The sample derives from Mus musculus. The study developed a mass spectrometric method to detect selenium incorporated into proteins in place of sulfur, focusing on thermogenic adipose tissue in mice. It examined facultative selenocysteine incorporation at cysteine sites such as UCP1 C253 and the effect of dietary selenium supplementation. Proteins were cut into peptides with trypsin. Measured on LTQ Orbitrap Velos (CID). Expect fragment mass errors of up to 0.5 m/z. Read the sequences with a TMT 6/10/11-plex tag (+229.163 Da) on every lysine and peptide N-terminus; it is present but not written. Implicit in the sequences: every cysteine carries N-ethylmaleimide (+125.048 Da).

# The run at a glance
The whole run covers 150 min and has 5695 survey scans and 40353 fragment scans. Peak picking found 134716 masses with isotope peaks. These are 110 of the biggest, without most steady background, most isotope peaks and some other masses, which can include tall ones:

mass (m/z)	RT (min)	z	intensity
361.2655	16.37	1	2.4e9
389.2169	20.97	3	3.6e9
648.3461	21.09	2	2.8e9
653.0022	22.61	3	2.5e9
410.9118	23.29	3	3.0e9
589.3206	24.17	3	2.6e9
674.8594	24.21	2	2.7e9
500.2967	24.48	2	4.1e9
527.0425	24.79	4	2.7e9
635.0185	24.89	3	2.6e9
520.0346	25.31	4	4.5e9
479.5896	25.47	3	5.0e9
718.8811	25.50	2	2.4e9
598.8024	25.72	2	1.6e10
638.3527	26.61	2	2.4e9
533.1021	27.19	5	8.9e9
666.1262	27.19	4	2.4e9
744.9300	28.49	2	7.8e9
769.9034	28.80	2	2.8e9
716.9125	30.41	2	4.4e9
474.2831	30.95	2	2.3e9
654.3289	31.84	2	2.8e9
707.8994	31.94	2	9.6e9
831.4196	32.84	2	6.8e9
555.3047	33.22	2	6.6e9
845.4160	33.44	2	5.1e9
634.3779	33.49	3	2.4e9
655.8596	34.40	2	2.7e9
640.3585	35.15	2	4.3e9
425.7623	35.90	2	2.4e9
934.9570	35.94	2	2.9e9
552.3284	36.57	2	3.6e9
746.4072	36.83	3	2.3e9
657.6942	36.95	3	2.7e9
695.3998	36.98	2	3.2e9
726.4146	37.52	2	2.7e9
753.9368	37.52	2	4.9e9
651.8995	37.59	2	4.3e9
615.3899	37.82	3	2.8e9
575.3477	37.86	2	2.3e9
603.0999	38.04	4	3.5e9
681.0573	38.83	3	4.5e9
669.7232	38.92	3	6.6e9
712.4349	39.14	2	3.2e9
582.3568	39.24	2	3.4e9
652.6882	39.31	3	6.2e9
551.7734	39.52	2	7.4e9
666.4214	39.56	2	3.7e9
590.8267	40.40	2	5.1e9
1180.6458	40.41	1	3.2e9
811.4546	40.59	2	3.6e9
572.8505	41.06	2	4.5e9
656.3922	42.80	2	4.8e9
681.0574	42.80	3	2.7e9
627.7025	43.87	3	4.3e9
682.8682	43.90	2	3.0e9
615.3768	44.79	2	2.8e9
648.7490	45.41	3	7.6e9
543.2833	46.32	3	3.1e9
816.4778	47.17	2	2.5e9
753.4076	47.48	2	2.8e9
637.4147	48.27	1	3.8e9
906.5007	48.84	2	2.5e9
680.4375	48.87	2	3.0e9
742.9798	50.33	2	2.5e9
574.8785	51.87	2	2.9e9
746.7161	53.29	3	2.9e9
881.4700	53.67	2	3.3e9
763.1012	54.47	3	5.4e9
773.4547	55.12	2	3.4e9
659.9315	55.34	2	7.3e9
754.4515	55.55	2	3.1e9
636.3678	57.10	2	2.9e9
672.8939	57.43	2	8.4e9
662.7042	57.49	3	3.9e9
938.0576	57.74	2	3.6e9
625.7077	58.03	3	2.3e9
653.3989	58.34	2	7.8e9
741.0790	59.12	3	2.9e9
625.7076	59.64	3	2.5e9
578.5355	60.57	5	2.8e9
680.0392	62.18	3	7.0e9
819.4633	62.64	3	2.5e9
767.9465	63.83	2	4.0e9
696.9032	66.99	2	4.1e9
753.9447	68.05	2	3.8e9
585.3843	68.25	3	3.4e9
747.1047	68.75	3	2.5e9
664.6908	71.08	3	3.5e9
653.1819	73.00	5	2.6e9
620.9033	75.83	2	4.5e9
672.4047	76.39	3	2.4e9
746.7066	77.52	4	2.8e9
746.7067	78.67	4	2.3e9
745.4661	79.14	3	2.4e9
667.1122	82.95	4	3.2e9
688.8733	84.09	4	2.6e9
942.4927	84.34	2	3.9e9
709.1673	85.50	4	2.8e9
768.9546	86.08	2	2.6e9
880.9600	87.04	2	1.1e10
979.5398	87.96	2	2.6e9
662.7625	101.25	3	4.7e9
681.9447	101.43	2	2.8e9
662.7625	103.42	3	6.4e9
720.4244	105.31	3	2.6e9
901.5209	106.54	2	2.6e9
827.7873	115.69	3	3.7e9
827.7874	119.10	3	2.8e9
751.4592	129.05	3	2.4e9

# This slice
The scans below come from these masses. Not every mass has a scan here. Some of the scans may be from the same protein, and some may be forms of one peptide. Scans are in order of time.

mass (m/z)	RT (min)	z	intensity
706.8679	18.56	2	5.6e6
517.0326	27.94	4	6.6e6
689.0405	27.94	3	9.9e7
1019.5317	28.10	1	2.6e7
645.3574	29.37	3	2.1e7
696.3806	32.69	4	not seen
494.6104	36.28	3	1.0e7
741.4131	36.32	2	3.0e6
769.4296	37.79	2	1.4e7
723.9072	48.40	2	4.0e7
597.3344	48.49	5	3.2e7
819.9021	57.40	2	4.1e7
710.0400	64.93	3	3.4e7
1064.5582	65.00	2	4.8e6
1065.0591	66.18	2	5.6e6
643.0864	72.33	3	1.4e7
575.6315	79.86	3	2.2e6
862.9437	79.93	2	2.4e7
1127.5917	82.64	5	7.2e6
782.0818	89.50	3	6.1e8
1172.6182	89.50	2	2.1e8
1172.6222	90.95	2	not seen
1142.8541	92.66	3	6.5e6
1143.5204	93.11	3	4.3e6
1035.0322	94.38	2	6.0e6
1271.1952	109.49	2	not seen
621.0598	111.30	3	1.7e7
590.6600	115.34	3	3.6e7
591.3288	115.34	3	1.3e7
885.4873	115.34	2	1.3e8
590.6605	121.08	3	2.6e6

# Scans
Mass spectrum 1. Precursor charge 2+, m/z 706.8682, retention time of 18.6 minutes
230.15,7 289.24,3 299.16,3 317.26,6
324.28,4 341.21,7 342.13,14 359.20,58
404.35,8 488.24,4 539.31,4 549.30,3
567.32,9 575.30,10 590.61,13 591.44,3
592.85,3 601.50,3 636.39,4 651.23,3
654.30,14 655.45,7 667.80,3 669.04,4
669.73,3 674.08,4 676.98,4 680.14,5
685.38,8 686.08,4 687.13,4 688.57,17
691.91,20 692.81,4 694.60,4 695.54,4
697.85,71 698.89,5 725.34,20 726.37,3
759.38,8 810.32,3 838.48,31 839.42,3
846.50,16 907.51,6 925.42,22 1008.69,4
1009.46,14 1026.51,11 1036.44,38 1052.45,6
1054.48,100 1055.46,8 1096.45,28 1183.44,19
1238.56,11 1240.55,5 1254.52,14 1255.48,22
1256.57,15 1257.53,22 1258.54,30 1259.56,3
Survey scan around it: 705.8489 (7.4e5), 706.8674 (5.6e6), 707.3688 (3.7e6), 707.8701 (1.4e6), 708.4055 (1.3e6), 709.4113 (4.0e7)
ID: SSYSALSEPSR
Match confidence: 0.99
Ions assigned: a1+ at 289.24; b1+ at 317.26; y3-H2O+ at 341.21; y3-NH3+ at 342.13; y3+ at 359.20; b2+ at 404.35; y4+ at 488.24; a3+ at 539.31; b3-H2O+ at 549.30; b3+ at 567.32; y5+ at 575.30; b4-H2O+ at 636.39; b4+ at 654.30; b4+ 13C at 655.45; p-H2O++ at 697.85; b5+ at 725.34; b5+ 13C at 726.37; y7+ at 759.38; b6+ at 838.48; b6+ 13C at 839.42; y8+ at 846.50; b7-H2O+ at 907.51; b7+ at 925.42; y9+ at 1009.46; a8+ at 1026.51; b8-H2O+ at 1036.44; b8+ at 1054.48; b8+ 13C at 1055.46; y10+ at 1096.45; b10+ at 1238.56

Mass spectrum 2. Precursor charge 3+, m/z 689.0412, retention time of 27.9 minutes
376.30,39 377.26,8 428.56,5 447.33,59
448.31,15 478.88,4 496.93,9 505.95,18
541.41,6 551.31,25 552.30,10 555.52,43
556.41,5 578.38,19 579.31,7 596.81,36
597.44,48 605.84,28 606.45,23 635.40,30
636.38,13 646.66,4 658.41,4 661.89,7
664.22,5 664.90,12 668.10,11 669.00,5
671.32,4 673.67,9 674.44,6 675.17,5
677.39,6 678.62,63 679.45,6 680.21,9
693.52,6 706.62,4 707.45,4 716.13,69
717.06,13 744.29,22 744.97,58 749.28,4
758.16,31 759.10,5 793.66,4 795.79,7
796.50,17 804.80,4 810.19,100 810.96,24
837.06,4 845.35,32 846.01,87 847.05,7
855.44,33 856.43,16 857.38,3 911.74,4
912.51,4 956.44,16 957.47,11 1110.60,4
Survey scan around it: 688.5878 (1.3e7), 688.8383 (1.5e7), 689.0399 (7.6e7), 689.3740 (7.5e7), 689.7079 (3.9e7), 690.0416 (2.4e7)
ID: HLAPGGTM[Oxidation]VTYGGMAK
Match confidence: 0.99
Ions assigned: y1+ at 376.30; y1+ 13C at 377.26; y2+ at 447.33; y2+ 13C at 448.31; y7++ at 478.88; b8-H2O++ at 496.93; b8++ at 505.95; b3+ at 551.31; b3+ 13C at 552.30; b9++ at 555.52; y3+ at 578.38; y3+ 13C at 579.31; b10-H2O++ at 596.81; b10++ at 605.84; y4+ at 635.40; y4+ 13C at 636.38; b12++ at 716.13; b13++ at 744.29; y13++ at 758.16; y14++ at 793.66; b14++ at 810.19; b15++ at 845.35; y6+ at 855.44; y6+ 13C at 856.43; y7+ at 956.44; y7+ 13C at 957.47

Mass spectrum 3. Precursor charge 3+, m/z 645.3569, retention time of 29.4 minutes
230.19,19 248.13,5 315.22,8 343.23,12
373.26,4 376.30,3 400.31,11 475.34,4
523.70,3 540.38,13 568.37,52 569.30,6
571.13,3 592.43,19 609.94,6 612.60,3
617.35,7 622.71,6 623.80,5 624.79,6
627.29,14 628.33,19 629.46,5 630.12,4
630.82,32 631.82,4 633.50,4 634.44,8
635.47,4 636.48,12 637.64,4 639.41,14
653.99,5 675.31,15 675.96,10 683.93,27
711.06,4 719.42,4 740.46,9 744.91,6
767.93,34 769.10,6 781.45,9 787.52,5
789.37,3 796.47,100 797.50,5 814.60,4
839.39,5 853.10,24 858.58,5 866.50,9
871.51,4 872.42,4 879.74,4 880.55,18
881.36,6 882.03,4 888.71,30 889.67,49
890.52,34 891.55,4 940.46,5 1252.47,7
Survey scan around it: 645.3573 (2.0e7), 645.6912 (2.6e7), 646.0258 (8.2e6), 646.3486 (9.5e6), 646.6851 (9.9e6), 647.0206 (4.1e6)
ID: IGPAPPGSATVCRPTR
Match confidence: 0.90
Ions assigned: a1+ at 315.22; b1+ at 343.23; y3+ at 373.26; b2+ at 400.31; b4+ at 568.37; b4+ 13C at 569.30; p-H2O+++ at 639.41; y12-NH3++ or y12-H2O++ at 675.31; y12++ at 683.93; y13++ at 719.42; y5-NH3+ at 740.46; y14++ at 767.93; b13++ at 781.45; y15++ at 796.47; y6-NH3+ at 839.39; b15++ at 880.55; y7-NH3+ at 940.46

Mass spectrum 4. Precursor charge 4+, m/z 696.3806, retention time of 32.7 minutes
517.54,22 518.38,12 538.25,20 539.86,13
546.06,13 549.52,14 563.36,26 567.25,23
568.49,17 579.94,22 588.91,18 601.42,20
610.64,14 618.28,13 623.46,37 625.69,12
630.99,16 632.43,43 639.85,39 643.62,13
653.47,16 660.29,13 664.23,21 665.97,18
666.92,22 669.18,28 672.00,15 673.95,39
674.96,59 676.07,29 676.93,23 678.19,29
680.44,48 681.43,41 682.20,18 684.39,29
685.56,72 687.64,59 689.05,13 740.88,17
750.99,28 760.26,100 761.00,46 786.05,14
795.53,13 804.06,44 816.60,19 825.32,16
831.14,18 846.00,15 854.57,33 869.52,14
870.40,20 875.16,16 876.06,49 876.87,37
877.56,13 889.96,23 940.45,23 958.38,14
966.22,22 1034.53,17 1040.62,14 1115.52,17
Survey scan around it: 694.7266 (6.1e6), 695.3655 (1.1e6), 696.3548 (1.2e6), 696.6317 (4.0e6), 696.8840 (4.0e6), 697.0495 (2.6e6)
ID: SRTESITATSPASMVGGKPGSFR
Match confidence: 0.99
Ions assigned: b8++ at 538.25; y5+ at 563.36; b9++ at 588.91; b10++ at 632.43; b13++ or y13++ at 760.26; y14++ at 804.06; y15++ at 854.57; b15++ at 875.16; y16++ at 889.96; y17++ at 940.45; y8+ at 1034.53; y19++ at 1040.62

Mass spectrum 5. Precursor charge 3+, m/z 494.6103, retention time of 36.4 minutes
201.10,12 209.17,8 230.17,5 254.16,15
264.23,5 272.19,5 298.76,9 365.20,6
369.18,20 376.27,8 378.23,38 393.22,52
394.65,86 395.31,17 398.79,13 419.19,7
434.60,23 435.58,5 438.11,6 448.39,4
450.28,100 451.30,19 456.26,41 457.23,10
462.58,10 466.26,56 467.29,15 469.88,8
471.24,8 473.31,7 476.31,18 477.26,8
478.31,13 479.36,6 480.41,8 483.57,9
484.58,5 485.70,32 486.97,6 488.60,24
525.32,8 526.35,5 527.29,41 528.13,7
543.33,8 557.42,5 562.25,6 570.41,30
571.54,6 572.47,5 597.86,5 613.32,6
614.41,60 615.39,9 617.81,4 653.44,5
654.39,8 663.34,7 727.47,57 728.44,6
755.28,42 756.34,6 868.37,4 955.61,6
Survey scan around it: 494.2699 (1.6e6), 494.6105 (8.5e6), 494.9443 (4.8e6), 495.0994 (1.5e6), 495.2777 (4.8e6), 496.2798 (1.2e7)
ID: LVTALCASGHR
Match confidence: 0.99
Ions assigned: y5++ at 264.23; y3+ at 369.18; y6++ at 378.23; y7++ at 434.60; y4+ at 456.26; y4+ 13C at 457.23; b6++ at 478.31; p-H2O+++ at 488.60; b3-H2O+ at 525.32; y5+ at 527.29; y5+ 13C at 528.13; b3+ at 543.33; b8++ at 557.42; y10++ at 570.41; b4+ at 614.41; b4+ 13C at 615.39; b10++ at 654.39; b5+ at 727.47; b5+ 13C at 728.44; y6+ at 755.28; y6+ 13C at 756.34; y7+ at 868.37; b6+ at 955.61

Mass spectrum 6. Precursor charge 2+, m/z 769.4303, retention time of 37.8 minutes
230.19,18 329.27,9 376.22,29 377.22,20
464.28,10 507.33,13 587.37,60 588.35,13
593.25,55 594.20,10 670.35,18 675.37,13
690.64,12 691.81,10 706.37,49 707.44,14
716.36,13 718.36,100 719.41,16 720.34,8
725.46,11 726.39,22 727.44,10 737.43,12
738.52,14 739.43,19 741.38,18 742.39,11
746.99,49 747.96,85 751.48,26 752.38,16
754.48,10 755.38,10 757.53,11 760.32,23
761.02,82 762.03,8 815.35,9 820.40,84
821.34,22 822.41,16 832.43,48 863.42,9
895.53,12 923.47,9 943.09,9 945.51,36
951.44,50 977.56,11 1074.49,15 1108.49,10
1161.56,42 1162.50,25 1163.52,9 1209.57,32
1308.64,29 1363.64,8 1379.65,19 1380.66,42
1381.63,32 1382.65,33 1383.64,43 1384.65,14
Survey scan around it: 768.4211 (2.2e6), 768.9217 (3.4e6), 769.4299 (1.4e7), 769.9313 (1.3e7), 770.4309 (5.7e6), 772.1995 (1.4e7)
ID: FSEINPNMK
Match confidence: 0.99
Ions assigned: y1+ at 376.22; b1+ at 377.22; b2+ at 464.28; y2+ at 507.33; b3+ at 593.25; b3+ 13C at 594.20; b4+ at 706.37; b4+ 13C at 707.44; y4+ at 718.36; y4+ 13C at 719.41; p-H2O++ at 760.32; y5-NH3+ at 815.35; b5+ at 820.40; b5+ 13C at 821.34; y5+ at 832.43; y6+ at 945.51; y7+ at 1074.49; y8+ at 1161.56

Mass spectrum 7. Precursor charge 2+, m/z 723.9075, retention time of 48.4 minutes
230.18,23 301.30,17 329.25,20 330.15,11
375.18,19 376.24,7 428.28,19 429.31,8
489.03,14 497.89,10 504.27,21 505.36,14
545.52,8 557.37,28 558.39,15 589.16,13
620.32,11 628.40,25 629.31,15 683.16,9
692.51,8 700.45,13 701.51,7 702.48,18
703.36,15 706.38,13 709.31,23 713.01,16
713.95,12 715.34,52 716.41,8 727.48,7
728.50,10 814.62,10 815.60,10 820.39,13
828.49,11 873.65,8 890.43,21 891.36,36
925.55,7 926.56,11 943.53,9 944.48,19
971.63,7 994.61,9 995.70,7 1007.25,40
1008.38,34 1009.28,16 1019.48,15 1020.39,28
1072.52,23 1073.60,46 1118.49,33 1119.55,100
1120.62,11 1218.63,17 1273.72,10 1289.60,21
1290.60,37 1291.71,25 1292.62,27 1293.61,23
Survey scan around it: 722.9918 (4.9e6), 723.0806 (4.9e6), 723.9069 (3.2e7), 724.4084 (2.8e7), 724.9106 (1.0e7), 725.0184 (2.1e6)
ID: VVEAVSEELSR
Match confidence: 0.99
Ions assigned: a1+ at 301.30; b1+ at 329.25; y3+ at 375.18; y3+ 13C at 376.24; b2+ at 428.28; y4+ at 504.27; b3+ at 557.37; b4+ at 628.40; p-H2O++ at 715.34; b5+ at 727.48; y8+ at 890.43; b7-H2O+ at 925.55; b7+ at 943.53; y9+ at 1019.48; b8+ at 1072.52; y10+ at 1118.49

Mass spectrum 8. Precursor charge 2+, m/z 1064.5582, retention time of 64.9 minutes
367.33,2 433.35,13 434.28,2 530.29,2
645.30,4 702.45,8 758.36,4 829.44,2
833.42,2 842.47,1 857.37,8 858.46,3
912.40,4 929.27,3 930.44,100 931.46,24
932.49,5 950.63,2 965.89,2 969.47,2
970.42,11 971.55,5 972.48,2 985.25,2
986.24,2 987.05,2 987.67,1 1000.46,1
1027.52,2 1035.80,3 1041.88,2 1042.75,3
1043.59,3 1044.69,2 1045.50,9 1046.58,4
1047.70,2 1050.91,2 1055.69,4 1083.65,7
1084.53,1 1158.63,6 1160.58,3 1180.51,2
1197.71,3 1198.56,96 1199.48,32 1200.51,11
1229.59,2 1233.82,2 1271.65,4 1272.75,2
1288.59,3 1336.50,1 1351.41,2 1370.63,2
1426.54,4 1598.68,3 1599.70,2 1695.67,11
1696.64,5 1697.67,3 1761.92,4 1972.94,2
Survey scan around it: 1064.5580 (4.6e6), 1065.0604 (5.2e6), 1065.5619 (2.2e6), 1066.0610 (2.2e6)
ID: HYCVILDPMGPDGK
Match confidence: 0.99
Ions assigned: y2+ at 433.35; y2+ 13C at 434.28; y4+ at 645.30; y5+ at 702.45; b3+ at 758.36; y6+ at 833.42; b4+ at 857.37; b4+ 13C at 858.46; y7-H2O+ at 912.40; y7+ at 930.44; y7+ 13C at 931.46; b5+ at 970.42; b5+ 13C at 971.55; y8-H2O+ at 1027.52; y8+ at 1045.50; y8+ 13C at 1046.58; b6+ at 1083.65; b6+ 13C at 1084.53; y9+ at 1158.63; b7+ at 1198.56; b7+ 13C at 1199.48; y10+ at 1271.65; y10+ 13C at 1272.75; y11+ at 1370.63; b9+ at 1426.54; y12+ at 1598.68; y12+ 13C at 1599.70; b12+ at 1695.67; b12+ 13C at 1696.64; y13+ at 1761.92

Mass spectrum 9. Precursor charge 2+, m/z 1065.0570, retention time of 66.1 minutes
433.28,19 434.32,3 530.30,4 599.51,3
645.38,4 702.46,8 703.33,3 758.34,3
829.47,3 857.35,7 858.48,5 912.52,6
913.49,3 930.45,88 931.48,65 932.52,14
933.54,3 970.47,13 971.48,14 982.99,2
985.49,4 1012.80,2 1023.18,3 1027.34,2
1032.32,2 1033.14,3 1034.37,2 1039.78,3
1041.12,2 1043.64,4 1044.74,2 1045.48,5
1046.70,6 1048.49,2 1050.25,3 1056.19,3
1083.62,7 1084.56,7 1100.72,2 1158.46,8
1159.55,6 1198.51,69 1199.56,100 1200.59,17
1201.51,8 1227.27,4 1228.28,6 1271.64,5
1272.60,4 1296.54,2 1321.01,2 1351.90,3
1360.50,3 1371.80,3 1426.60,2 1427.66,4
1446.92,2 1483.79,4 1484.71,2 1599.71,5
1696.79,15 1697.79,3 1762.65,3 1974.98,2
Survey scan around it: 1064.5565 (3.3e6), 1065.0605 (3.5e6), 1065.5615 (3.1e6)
ID: HYCVILDPMGPDGK as its M+1 isotope
Match confidence: 0.99
Ions assigned: y2+ at 433.28; y2+ 13C at 434.32; y4+ at 645.38; y5+ at 702.46; y5+ 13C at 703.33; b3+ at 758.34; a4+ at 829.47; b4+ at 857.35; b4+ 13C at 858.48; y7-H2O+ at 912.52; y7+ at 930.45; y7+ 13C at 931.48; b5+ at 970.47; y8+ at 1045.48; b6+ at 1083.62; y9+ at 1158.46; y9+ 13C at 1159.55; b7+ at 1198.51; y10+ at 1271.64; y10+ 13C at 1272.60; b9+ at 1426.60; b10+ at 1483.79; b10+ 13C at 1484.71

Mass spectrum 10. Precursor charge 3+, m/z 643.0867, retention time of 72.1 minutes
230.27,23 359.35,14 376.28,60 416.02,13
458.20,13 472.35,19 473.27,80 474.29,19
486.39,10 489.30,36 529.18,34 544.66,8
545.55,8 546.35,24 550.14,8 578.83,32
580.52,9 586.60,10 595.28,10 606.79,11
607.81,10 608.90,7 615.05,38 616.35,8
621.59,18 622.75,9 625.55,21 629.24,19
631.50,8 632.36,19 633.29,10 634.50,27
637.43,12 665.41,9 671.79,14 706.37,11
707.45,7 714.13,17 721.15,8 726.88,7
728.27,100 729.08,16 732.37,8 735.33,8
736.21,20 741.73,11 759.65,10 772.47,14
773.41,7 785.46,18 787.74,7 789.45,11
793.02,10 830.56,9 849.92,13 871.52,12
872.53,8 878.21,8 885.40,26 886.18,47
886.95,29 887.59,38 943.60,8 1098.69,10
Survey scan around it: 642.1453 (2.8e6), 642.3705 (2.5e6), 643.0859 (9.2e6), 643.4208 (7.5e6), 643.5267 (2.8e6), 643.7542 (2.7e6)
ID: EVWQVILKPK
Match confidence: 0.99
Ions assigned: b1+ or y1-NH3+ at 359.35; y1+ at 376.28; y3++ at 416.02; b2+ at 458.20; y4++ at 472.35; y2+ at 473.27; y2+ 13C at 474.29; y5++ at 529.18; y6++ at 578.83; a3+ at 616.35; p-H2O+++ at 637.43; b8++ at 728.27; y8++ at 735.33; b4+ at 772.47; b4+ 13C at 773.41; y9++ at 785.46; y3+ at 830.56; b5+ at 871.52; b5+ 13C at 872.53; y4+ at 943.60

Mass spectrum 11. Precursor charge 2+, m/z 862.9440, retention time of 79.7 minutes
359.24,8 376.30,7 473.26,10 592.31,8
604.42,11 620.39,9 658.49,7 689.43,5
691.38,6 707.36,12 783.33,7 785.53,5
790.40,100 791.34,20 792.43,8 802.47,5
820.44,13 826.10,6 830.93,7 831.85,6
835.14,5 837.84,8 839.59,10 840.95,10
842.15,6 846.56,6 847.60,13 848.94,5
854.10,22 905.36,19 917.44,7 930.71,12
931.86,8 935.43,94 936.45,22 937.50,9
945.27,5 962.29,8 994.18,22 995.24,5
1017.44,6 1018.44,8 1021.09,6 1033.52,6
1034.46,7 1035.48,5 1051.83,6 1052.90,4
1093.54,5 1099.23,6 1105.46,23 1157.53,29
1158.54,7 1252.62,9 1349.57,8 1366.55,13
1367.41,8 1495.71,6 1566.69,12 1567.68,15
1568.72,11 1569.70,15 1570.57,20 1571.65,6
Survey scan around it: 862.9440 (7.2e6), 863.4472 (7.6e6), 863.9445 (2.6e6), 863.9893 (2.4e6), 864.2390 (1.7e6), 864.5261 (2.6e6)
ID: ENFSLDWCK
Match confidence: 0.99
Ions assigned: y1+ at 376.30; b2+ at 473.26; a3+ at 592.31; y2+ at 604.42; b3+ at 620.39; b4-H2O+ at 689.43; b4+ at 707.36; y3+ at 790.40; y3+ 13C at 791.34; b5-H2O+ at 802.47; b5+ at 820.44; p-H2O++ at 854.10; y4+ at 905.36; b6-H2O+ at 917.44; b6+ at 935.43; b6+ 13C at 936.45; y5+ at 1018.44; a7+ at 1093.54; y6+ at 1105.46; y7+ at 1252.62; b8+ at 1349.57; y8+ at 1366.55; y8+ 13C at 1367.41

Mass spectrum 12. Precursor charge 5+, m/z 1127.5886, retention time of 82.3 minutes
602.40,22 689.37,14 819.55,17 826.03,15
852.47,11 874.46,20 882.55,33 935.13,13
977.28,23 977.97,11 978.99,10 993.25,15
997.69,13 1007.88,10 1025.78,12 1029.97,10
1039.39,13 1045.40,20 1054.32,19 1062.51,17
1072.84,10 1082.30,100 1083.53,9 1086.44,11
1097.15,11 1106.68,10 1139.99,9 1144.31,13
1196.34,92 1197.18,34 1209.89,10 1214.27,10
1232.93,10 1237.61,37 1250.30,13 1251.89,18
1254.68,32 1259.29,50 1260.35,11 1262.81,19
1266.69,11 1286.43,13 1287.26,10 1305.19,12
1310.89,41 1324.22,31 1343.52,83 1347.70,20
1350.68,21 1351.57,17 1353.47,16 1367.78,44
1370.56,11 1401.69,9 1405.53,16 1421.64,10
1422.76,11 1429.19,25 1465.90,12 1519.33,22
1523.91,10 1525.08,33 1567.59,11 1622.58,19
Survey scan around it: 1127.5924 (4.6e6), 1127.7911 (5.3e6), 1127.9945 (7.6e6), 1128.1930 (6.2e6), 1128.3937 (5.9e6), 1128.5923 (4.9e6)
ID: not identified

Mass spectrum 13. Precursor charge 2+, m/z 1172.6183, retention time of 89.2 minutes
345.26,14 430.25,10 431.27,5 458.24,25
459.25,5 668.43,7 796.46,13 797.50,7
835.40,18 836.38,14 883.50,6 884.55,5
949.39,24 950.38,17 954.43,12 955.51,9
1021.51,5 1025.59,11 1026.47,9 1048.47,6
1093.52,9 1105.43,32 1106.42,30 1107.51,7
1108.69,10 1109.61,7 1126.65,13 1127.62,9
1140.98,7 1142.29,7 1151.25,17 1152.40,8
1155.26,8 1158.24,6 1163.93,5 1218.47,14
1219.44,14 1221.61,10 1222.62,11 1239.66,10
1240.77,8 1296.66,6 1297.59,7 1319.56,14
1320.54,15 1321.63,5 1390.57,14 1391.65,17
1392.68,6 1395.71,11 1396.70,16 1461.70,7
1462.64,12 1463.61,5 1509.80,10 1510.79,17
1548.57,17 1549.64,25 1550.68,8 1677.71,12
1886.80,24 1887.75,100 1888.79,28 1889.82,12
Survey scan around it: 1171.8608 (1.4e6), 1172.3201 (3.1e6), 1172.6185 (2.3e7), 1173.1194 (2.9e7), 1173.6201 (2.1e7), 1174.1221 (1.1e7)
ID: DIPLQSAATLGVNPCTAYR
Match confidence: 0.99
Ions assigned: b1+ at 345.26; a2+ at 430.25; b2+ at 458.24; b2+ 13C at 459.25; b4+ at 668.43; b5+ at 796.46; b5+ 13C at 797.50; y6+ at 835.40; b6+ at 883.50; y7+ at 949.39; y7+ 13C at 950.38; b7+ at 954.43; b7+ 13C at 955.51; b8+ at 1025.59; y8+ at 1048.47; y9+ at 1105.43; b9-H2O+ at 1108.69; b9+ at 1126.65; b9+ 13C at 1127.62; y10+ at 1218.47; y10+ 13C at 1219.44; b10-H2O+ at 1221.61; b10-NH3+ at 1222.62; b10+ at 1239.66; b10+ 13C at 1240.77; b11+ at 1296.66; y11+ at 1319.56; y11+ 13C at 1320.54; y12+ at 1390.57; b12+ at 1395.71; y13+ at 1461.70; b13+ at 1509.80; y14+ at 1548.57; y17+ at 1886.80

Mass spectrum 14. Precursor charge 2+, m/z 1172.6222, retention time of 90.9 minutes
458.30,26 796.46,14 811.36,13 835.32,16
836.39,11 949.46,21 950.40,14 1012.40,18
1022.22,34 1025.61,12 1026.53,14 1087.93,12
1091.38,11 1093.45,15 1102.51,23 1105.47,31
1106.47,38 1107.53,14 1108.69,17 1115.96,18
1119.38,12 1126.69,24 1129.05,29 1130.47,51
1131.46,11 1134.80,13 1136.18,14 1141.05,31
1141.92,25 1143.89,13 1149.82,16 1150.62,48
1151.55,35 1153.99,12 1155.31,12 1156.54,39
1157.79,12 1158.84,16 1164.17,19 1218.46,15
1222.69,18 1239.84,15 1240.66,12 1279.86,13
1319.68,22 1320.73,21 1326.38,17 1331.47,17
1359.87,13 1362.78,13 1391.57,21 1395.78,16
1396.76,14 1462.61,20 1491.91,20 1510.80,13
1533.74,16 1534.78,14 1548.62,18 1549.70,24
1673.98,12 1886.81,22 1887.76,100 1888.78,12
Same precursor as scan 13, but 2 min later. Shared peaks include that scan's b9+, b10+, b12+, y6+, y7+, y9+, y11+ and y14+.
ID: DIPLQSAATLGVNPCTAYR
Match confidence: 0.90
Ions assigned: b2+ at 458.30; b5+ at 796.46; y6+ at 835.32; y7+ at 949.46; y7+ 13C at 950.40; b8+ at 1025.61; y9+ at 1105.47; b9-H2O+ at 1108.69; b9+ at 1126.69; b10-NH3+ at 1222.69; b10+ at 1239.84; b10+ 13C at 1240.66; y11+ at 1319.68; y11+ 13C at 1320.73; b12+ at 1395.78; b12+ 13C at 1396.76; b13-H2O+ at 1491.91; y14+ at 1548.62

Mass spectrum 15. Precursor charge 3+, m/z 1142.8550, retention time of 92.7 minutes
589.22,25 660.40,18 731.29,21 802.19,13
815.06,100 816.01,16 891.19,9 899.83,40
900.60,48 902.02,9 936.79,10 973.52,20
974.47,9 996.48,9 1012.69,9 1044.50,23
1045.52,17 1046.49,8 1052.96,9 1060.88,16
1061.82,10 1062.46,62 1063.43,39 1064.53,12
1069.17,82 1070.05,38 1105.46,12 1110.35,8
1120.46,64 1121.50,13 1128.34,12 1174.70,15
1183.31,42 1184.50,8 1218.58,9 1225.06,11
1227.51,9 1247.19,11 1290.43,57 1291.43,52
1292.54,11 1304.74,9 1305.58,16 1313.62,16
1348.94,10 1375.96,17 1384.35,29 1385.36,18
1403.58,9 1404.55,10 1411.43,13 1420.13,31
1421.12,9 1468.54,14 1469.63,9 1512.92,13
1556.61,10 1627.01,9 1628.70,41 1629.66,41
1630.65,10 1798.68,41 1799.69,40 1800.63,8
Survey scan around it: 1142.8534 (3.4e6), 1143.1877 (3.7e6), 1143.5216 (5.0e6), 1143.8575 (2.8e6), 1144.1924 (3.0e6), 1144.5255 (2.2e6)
ID: TGLDDLEASSSYSNEPQLCPYAAAGECR
Match confidence: 0.99
Ions assigned: y4+ at 589.22; y5+ at 660.40; y6+ at 731.29; y7+ at 802.19; y13++ at 815.06; b15++ at 899.83; y15++ at 936.79; b7+ at 973.52; b7+ 13C at 974.47; b17++ at 1012.69; b8+ at 1044.50; b8+ 13C at 1045.52; y9+ at 1062.46; y9+ 13C at 1063.43; b18++ at 1069.17; y18++ at 1105.46; b19++ at 1183.31; b10+ at 1218.58; y21++ at 1227.51; y10+ at 1290.43; y10+ 13C at 1291.43; b11+ at 1305.58; b22++ or y23++ at 1348.94; b23++ at 1384.35; y11+ at 1403.58; b24++ at 1420.13; b12+ at 1468.54; b12+ 13C at 1469.63; b26++ at 1512.92; b27++ at 1627.01; y13+ at 1628.70; y13+ 13C at 1629.66; b15+ at 1798.68; b15+ 13C at 1799.69

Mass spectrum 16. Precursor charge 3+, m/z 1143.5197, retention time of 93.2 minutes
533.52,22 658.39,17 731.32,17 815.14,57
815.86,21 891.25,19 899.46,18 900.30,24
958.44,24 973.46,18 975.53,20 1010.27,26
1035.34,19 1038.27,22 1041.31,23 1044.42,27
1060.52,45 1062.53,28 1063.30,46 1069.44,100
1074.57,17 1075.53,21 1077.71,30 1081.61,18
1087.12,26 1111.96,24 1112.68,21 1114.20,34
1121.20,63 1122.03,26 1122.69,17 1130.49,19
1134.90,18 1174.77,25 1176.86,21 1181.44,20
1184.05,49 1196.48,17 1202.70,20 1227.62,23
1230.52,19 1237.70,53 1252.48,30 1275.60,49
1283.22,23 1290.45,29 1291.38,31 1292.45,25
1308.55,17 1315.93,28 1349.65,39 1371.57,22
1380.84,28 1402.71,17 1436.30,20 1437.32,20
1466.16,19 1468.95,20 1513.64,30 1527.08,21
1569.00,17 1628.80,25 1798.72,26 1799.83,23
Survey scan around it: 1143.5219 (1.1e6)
ID: TGLDDLEASSSYSN[Deamidated]EPQLCPYAAAGECR as its M+1 isotope
Match confidence: 0.55
Alternative assignments: TGLDDLEASSSYSNEPQLCPYAAAGECR as its M+2 isotope 0.20
Ions assigned for the leading candidate: y6+ or b5+ at 731.32; y13++ at 815.14; b15++ at 900.30; b7+ at 973.46; b8+ or y9-H2O+ at 1044.42; b18-H2O++ at 1060.52; y9+ at 1062.53; b18++ at 1069.44; y10+ at 1290.45; y12-H2O+ or b26++ at 1513.64; y13+ at 1628.80

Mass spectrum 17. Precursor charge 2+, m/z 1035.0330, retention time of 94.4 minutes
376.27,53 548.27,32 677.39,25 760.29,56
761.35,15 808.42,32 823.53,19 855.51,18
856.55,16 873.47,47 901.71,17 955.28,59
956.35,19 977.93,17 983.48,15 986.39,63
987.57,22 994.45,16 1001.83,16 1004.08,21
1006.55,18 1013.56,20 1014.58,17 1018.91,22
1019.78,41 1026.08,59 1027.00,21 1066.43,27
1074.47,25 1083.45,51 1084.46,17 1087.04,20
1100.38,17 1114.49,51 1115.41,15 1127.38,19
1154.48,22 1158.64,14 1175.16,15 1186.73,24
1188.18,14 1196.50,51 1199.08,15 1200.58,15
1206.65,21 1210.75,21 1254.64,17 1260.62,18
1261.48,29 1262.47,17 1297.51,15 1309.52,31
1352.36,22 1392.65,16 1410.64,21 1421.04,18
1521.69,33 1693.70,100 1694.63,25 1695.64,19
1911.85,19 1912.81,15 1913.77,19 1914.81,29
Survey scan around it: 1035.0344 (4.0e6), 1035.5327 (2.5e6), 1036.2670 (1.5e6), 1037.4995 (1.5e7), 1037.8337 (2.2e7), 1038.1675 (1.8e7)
ID: SSCQIIQFMEGDK
Match confidence: 0.99
Ions assigned: y1+ at 376.27; y3+ at 548.27; y4+ at 677.39; b4+ at 760.29; b4+ 13C at 761.35; y5+ at 808.42; b5-H2O+ at 855.51; b5+ at 873.47; y6+ at 955.28; y6+ 13C at 956.35; b6+ at 986.39; b6+ 13C at 987.57; p-H2O++ at 1026.08; y7-NH3+ at 1066.43; y7+ at 1083.45; y7+ 13C at 1084.46; b7+ at 1114.49; b7+ 13C at 1115.41; y8+ at 1196.50; b8+ at 1261.48; b8+ 13C at 1262.47; y9+ at 1309.52; b9+ at 1392.65; b10+ at 1521.69; b12+ at 1693.70; b12+ 13C at 1694.63

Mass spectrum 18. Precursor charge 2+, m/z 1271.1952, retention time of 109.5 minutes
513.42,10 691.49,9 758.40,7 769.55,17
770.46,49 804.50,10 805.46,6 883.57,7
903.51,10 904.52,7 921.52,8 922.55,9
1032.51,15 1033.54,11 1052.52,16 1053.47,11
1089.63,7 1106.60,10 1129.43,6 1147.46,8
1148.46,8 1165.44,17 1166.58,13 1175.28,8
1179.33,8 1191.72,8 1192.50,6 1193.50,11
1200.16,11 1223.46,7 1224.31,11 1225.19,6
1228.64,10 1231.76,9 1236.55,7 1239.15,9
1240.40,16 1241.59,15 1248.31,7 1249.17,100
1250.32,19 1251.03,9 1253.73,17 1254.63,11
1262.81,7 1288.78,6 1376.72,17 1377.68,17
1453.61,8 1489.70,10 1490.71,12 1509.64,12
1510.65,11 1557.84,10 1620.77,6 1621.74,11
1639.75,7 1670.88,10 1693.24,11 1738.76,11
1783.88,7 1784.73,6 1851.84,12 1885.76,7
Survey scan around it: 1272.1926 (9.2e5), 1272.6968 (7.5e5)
ID: AVIGSTYMLTQDEVLWEK
Match confidence: 0.99
Ions assigned: b3+ at 513.42; y3+ at 691.49; b6+ at 758.40; y4+ at 804.50; y4+ 13C at 805.46; y12-H2O++ at 883.57; y5+ at 903.51; y5+ 13C at 904.52; b7+ at 921.52; y6+ at 1032.51; y6+ 13C at 1033.54; b8+ at 1052.52; b8+ 13C at 1053.47; y7-H2O+ at 1129.43; b9+ at 1165.44; b9+ 13C at 1166.58; y9+ or b11-H2O+ at 1376.72; b11-NH3+ at 1377.68; y10+ at 1489.70; y10+ 13C at 1490.71; b12+ at 1509.64; b12+ 13C at 1510.65; b13-NH3+ at 1621.74; y12+ at 1783.88; y12+ 13C at 1784.73

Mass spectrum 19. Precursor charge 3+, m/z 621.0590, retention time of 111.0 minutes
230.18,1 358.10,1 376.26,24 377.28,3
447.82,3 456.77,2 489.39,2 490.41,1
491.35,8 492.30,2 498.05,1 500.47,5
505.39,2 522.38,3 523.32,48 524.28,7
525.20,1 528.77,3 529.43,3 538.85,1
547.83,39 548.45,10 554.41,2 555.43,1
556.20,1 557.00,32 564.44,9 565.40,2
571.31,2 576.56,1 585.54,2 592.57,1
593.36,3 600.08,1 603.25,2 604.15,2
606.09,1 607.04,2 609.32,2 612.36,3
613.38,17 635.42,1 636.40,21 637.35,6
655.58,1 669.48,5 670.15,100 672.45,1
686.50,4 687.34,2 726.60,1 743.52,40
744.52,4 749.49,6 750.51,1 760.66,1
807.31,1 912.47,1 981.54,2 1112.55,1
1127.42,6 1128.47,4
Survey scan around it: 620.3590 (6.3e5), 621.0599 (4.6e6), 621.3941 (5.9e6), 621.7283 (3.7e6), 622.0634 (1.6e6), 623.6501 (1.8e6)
ID: QPVTASVSLLIFK
Match confidence: 0.99
Ions assigned: y1+ at 376.26; y1+ 13C at 377.28; b7-H2O++ at 447.82; b7++ at 456.77; b8-H2O++ at 491.35; b8++ at 500.47; y2+ at 523.32; y2+ 13C at 524.28; b9-H2O++ at 547.83; b3+ at 554.41; b9++ at 557.00; b10++ at 613.38; y3+ at 636.40; b11++ at 670.15; b12++ at 743.52; y4+ at 749.49; y4+ 13C at 750.51; b8-H2O+ at 981.54

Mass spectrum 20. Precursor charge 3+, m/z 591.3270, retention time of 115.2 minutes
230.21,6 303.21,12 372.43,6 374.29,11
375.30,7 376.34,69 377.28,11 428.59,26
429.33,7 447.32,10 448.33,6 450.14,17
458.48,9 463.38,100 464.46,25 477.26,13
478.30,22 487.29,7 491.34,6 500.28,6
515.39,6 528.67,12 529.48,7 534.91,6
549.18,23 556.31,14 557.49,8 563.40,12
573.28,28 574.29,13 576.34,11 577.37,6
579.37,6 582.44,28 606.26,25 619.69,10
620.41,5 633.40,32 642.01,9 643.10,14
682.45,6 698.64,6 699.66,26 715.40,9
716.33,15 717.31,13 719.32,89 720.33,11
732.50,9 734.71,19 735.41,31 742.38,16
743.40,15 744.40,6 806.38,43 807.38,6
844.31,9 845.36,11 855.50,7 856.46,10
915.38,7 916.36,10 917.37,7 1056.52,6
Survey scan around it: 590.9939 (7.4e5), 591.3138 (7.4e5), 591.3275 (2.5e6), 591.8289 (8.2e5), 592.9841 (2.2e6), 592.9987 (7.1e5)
ID: N[Deamidated]IVWIAECIAQR as its M+1 isotope
Match confidence: 0.80
Alternative assignments: NIVWIAECIAQR as its M+2 isotope 0.10
Ions assigned for the leading candidate: y2+ at 303.21; y3+ at 374.29; y7++ or b2+ at 458.48; y4+ at 487.29; b7++ at 528.67; b8++ at 643.10; b9++ at 699.66; y5+ at 715.40; y6+ at 844.31; b5+ at 856.46; y7+ at 915.38; b7+ at 1056.52

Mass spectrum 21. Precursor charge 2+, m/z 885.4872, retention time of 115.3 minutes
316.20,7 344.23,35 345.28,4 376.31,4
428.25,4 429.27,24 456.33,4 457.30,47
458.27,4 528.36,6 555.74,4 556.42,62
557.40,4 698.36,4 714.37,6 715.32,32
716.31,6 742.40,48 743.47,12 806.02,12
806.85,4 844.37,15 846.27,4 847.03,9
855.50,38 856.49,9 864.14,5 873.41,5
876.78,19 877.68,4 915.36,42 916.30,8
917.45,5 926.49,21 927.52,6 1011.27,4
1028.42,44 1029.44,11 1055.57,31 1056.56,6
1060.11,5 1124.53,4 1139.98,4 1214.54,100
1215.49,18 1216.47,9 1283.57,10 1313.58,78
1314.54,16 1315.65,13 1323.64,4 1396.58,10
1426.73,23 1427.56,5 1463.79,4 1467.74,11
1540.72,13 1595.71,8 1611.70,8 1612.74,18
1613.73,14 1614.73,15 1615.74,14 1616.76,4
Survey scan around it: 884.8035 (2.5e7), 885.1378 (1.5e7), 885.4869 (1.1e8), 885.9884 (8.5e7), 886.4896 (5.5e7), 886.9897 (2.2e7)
ID: NIVWIAECIAQR
Match confidence: 0.99
Ions assigned: a1+ at 316.20; b1+ at 344.23; a2+ at 429.27; b2+ at 457.30; a3+ at 528.36; b3+ at 556.42; b3+ 13C at 557.40; y5-NH3+ at 698.36; a4+ at 714.37; y5+ at 715.32; y5+ 13C at 716.31; b4+ at 742.40; b4+ 13C at 743.47; y6+ at 844.37; b5+ at 855.50; b5+ 13C at 856.49; p-H2O++ at 876.78; y7+ at 915.36; y7+ 13C at 916.30; b6+ at 926.49; b6+ 13C at 927.52; y8+ at 1028.42; y8+ 13C at 1029.44; b7+ at 1055.57; b7+ 13C at 1056.56; y9+ at 1214.54; y9+ 13C at 1215.49; b8+ at 1283.57; y10+ at 1313.58; y10+ 13C at 1314.54; b9+ at 1396.58; y11+ at 1426.73; y11+ 13C at 1427.56; b10+ at 1467.74; b11+ at 1595.71

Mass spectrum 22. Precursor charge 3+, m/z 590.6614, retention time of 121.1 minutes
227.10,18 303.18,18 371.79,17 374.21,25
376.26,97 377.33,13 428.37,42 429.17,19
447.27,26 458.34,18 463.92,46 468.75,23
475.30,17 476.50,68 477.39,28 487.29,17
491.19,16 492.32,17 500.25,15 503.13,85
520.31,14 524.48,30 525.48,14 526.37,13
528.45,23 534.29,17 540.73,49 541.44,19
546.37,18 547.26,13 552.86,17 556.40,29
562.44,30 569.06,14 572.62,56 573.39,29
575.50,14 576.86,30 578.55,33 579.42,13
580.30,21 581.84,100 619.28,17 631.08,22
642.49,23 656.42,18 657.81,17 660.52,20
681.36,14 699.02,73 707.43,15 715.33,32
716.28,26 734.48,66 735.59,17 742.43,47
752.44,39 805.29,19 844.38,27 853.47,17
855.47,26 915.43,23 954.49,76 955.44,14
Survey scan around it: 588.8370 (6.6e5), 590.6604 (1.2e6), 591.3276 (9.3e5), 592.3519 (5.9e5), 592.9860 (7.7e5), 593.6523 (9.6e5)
The same neutral mass as scan 21, at another charge, but 6 min later. The peaks in common include scan 21's b3+, b4+, b5+, y5+, y6+ and y7+.
ID: NIVWIAECIAQR
Match confidence: 0.90
Ions assigned: y2+ at 303.18; y3+ at 374.21; y7++ at 458.34; b6++ at 463.92; y4+ at 487.29; b7++ or a3+ at 528.45; b3+ at 556.40; b8++ at 642.49; y10++ at 657.81; b9++ at 699.02; y5+ at 715.33; b10++ at 734.48; b4+ at 742.43; y6+ at 844.38; b5+ at 855.47; y7+ at 915.43

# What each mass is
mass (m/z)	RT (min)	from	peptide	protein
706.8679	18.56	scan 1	SSYSALSEPSR	Mecr
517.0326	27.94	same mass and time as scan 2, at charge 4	HLAPGGTM[Oxidation]VTYGGMAK	Mecr
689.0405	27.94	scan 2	HLAPGGTM[Oxidation]VTYGGMAK	Mecr
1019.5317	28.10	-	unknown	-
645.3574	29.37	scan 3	IGPAPPGSATVCRPTR	Irs1
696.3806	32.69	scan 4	SRTESITATSPASMVGGKPGSFR	Irs1
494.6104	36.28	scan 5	LVTALCASGHR	Dtymk
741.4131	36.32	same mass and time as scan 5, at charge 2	LVTALCASGHR	Dtymk
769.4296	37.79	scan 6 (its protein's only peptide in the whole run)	FSEINPNMK	Adgre5 (rests on one peptide)
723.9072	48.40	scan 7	VVEAVSEELSR	Exoc2
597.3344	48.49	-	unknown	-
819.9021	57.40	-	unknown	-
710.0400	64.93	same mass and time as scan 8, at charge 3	HYCVILDPMGPDGK	Mvp
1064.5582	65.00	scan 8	HYCVILDPMGPDGK	Mvp
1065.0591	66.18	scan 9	HYCVILDPMGPDGK as its M+1 isotope	Mvp
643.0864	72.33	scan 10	EVWQVILKPK	Irs1
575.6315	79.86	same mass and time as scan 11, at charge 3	ENFSLDWCK	Dtymk
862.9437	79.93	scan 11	ENFSLDWCK	Dtymk
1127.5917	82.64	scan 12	unknown	-
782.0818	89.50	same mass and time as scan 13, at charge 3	DIPLQSAATLGVNPCTAYR	Mecr
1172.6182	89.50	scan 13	DIPLQSAATLGVNPCTAYR	Mecr
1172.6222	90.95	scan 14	DIPLQSAATLGVNPCTAYR	Mecr
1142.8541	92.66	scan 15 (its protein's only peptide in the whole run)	TGLDDLEASSSYSNEPQLCPYAAAGECR	Mkrn2 (rests on one peptide)
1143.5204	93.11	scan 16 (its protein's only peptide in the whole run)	TGLDDLEASSSYSN[Deamidated]EPQLCPYAAAGECR as its M+1 isotope (uncertain)	Mkrn2, if the peptide is right (rests on one peptide)
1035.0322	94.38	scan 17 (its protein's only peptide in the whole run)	SSCQIIQFMEGDK	Dcaf8 (rests on one peptide)
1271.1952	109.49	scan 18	AVIGSTYMLTQDEVLWEK	Mvp
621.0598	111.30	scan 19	QPVTASVSLLIFK	Mecr
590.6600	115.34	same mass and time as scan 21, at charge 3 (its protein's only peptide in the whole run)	NIVWIAECIAQR	Atp6v0d1 (rests on one peptide)
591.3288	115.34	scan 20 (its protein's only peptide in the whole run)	N[Deamidated]IVWIAECIAQR as its M+1 isotope (uncertain)	Atp6v0d1 (rests on one peptide)
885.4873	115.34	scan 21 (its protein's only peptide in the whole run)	NIVWIAECIAQR	Atp6v0d1 (rests on one peptide)
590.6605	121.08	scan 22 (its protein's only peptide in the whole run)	NIVWIAECIAQR	Atp6v0d1 (rests on one peptide)

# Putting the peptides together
- Scans 1, 2, 13, 14 and 19: 4 peptides of Enoyl-[acyl-carrier-protein] reductase, mitochondrial (Mecr, Q9DCS3). These scans cover residues 32-42, 155-173 and 275-303 of its 373 residues.
- Scans 3, 4 and 10: 3 peptides of Insulin receptor substrate 1 (Irs1, P35569). These scans cover residues 157-166, 298-320 and 959-974 of its 1233 residues.
- Scans 5 and 11: 2 peptides of Thymidylate kinase (Dtymk, P97930). These scans cover residues 26-36 and 110-118 of its 212 residues.
- Scans 8, 9 and 18: 2 peptides of Major vault protein (Mvp, Q9EQK5). These scans cover residues 280-293 and 400-417 of its 861 residues.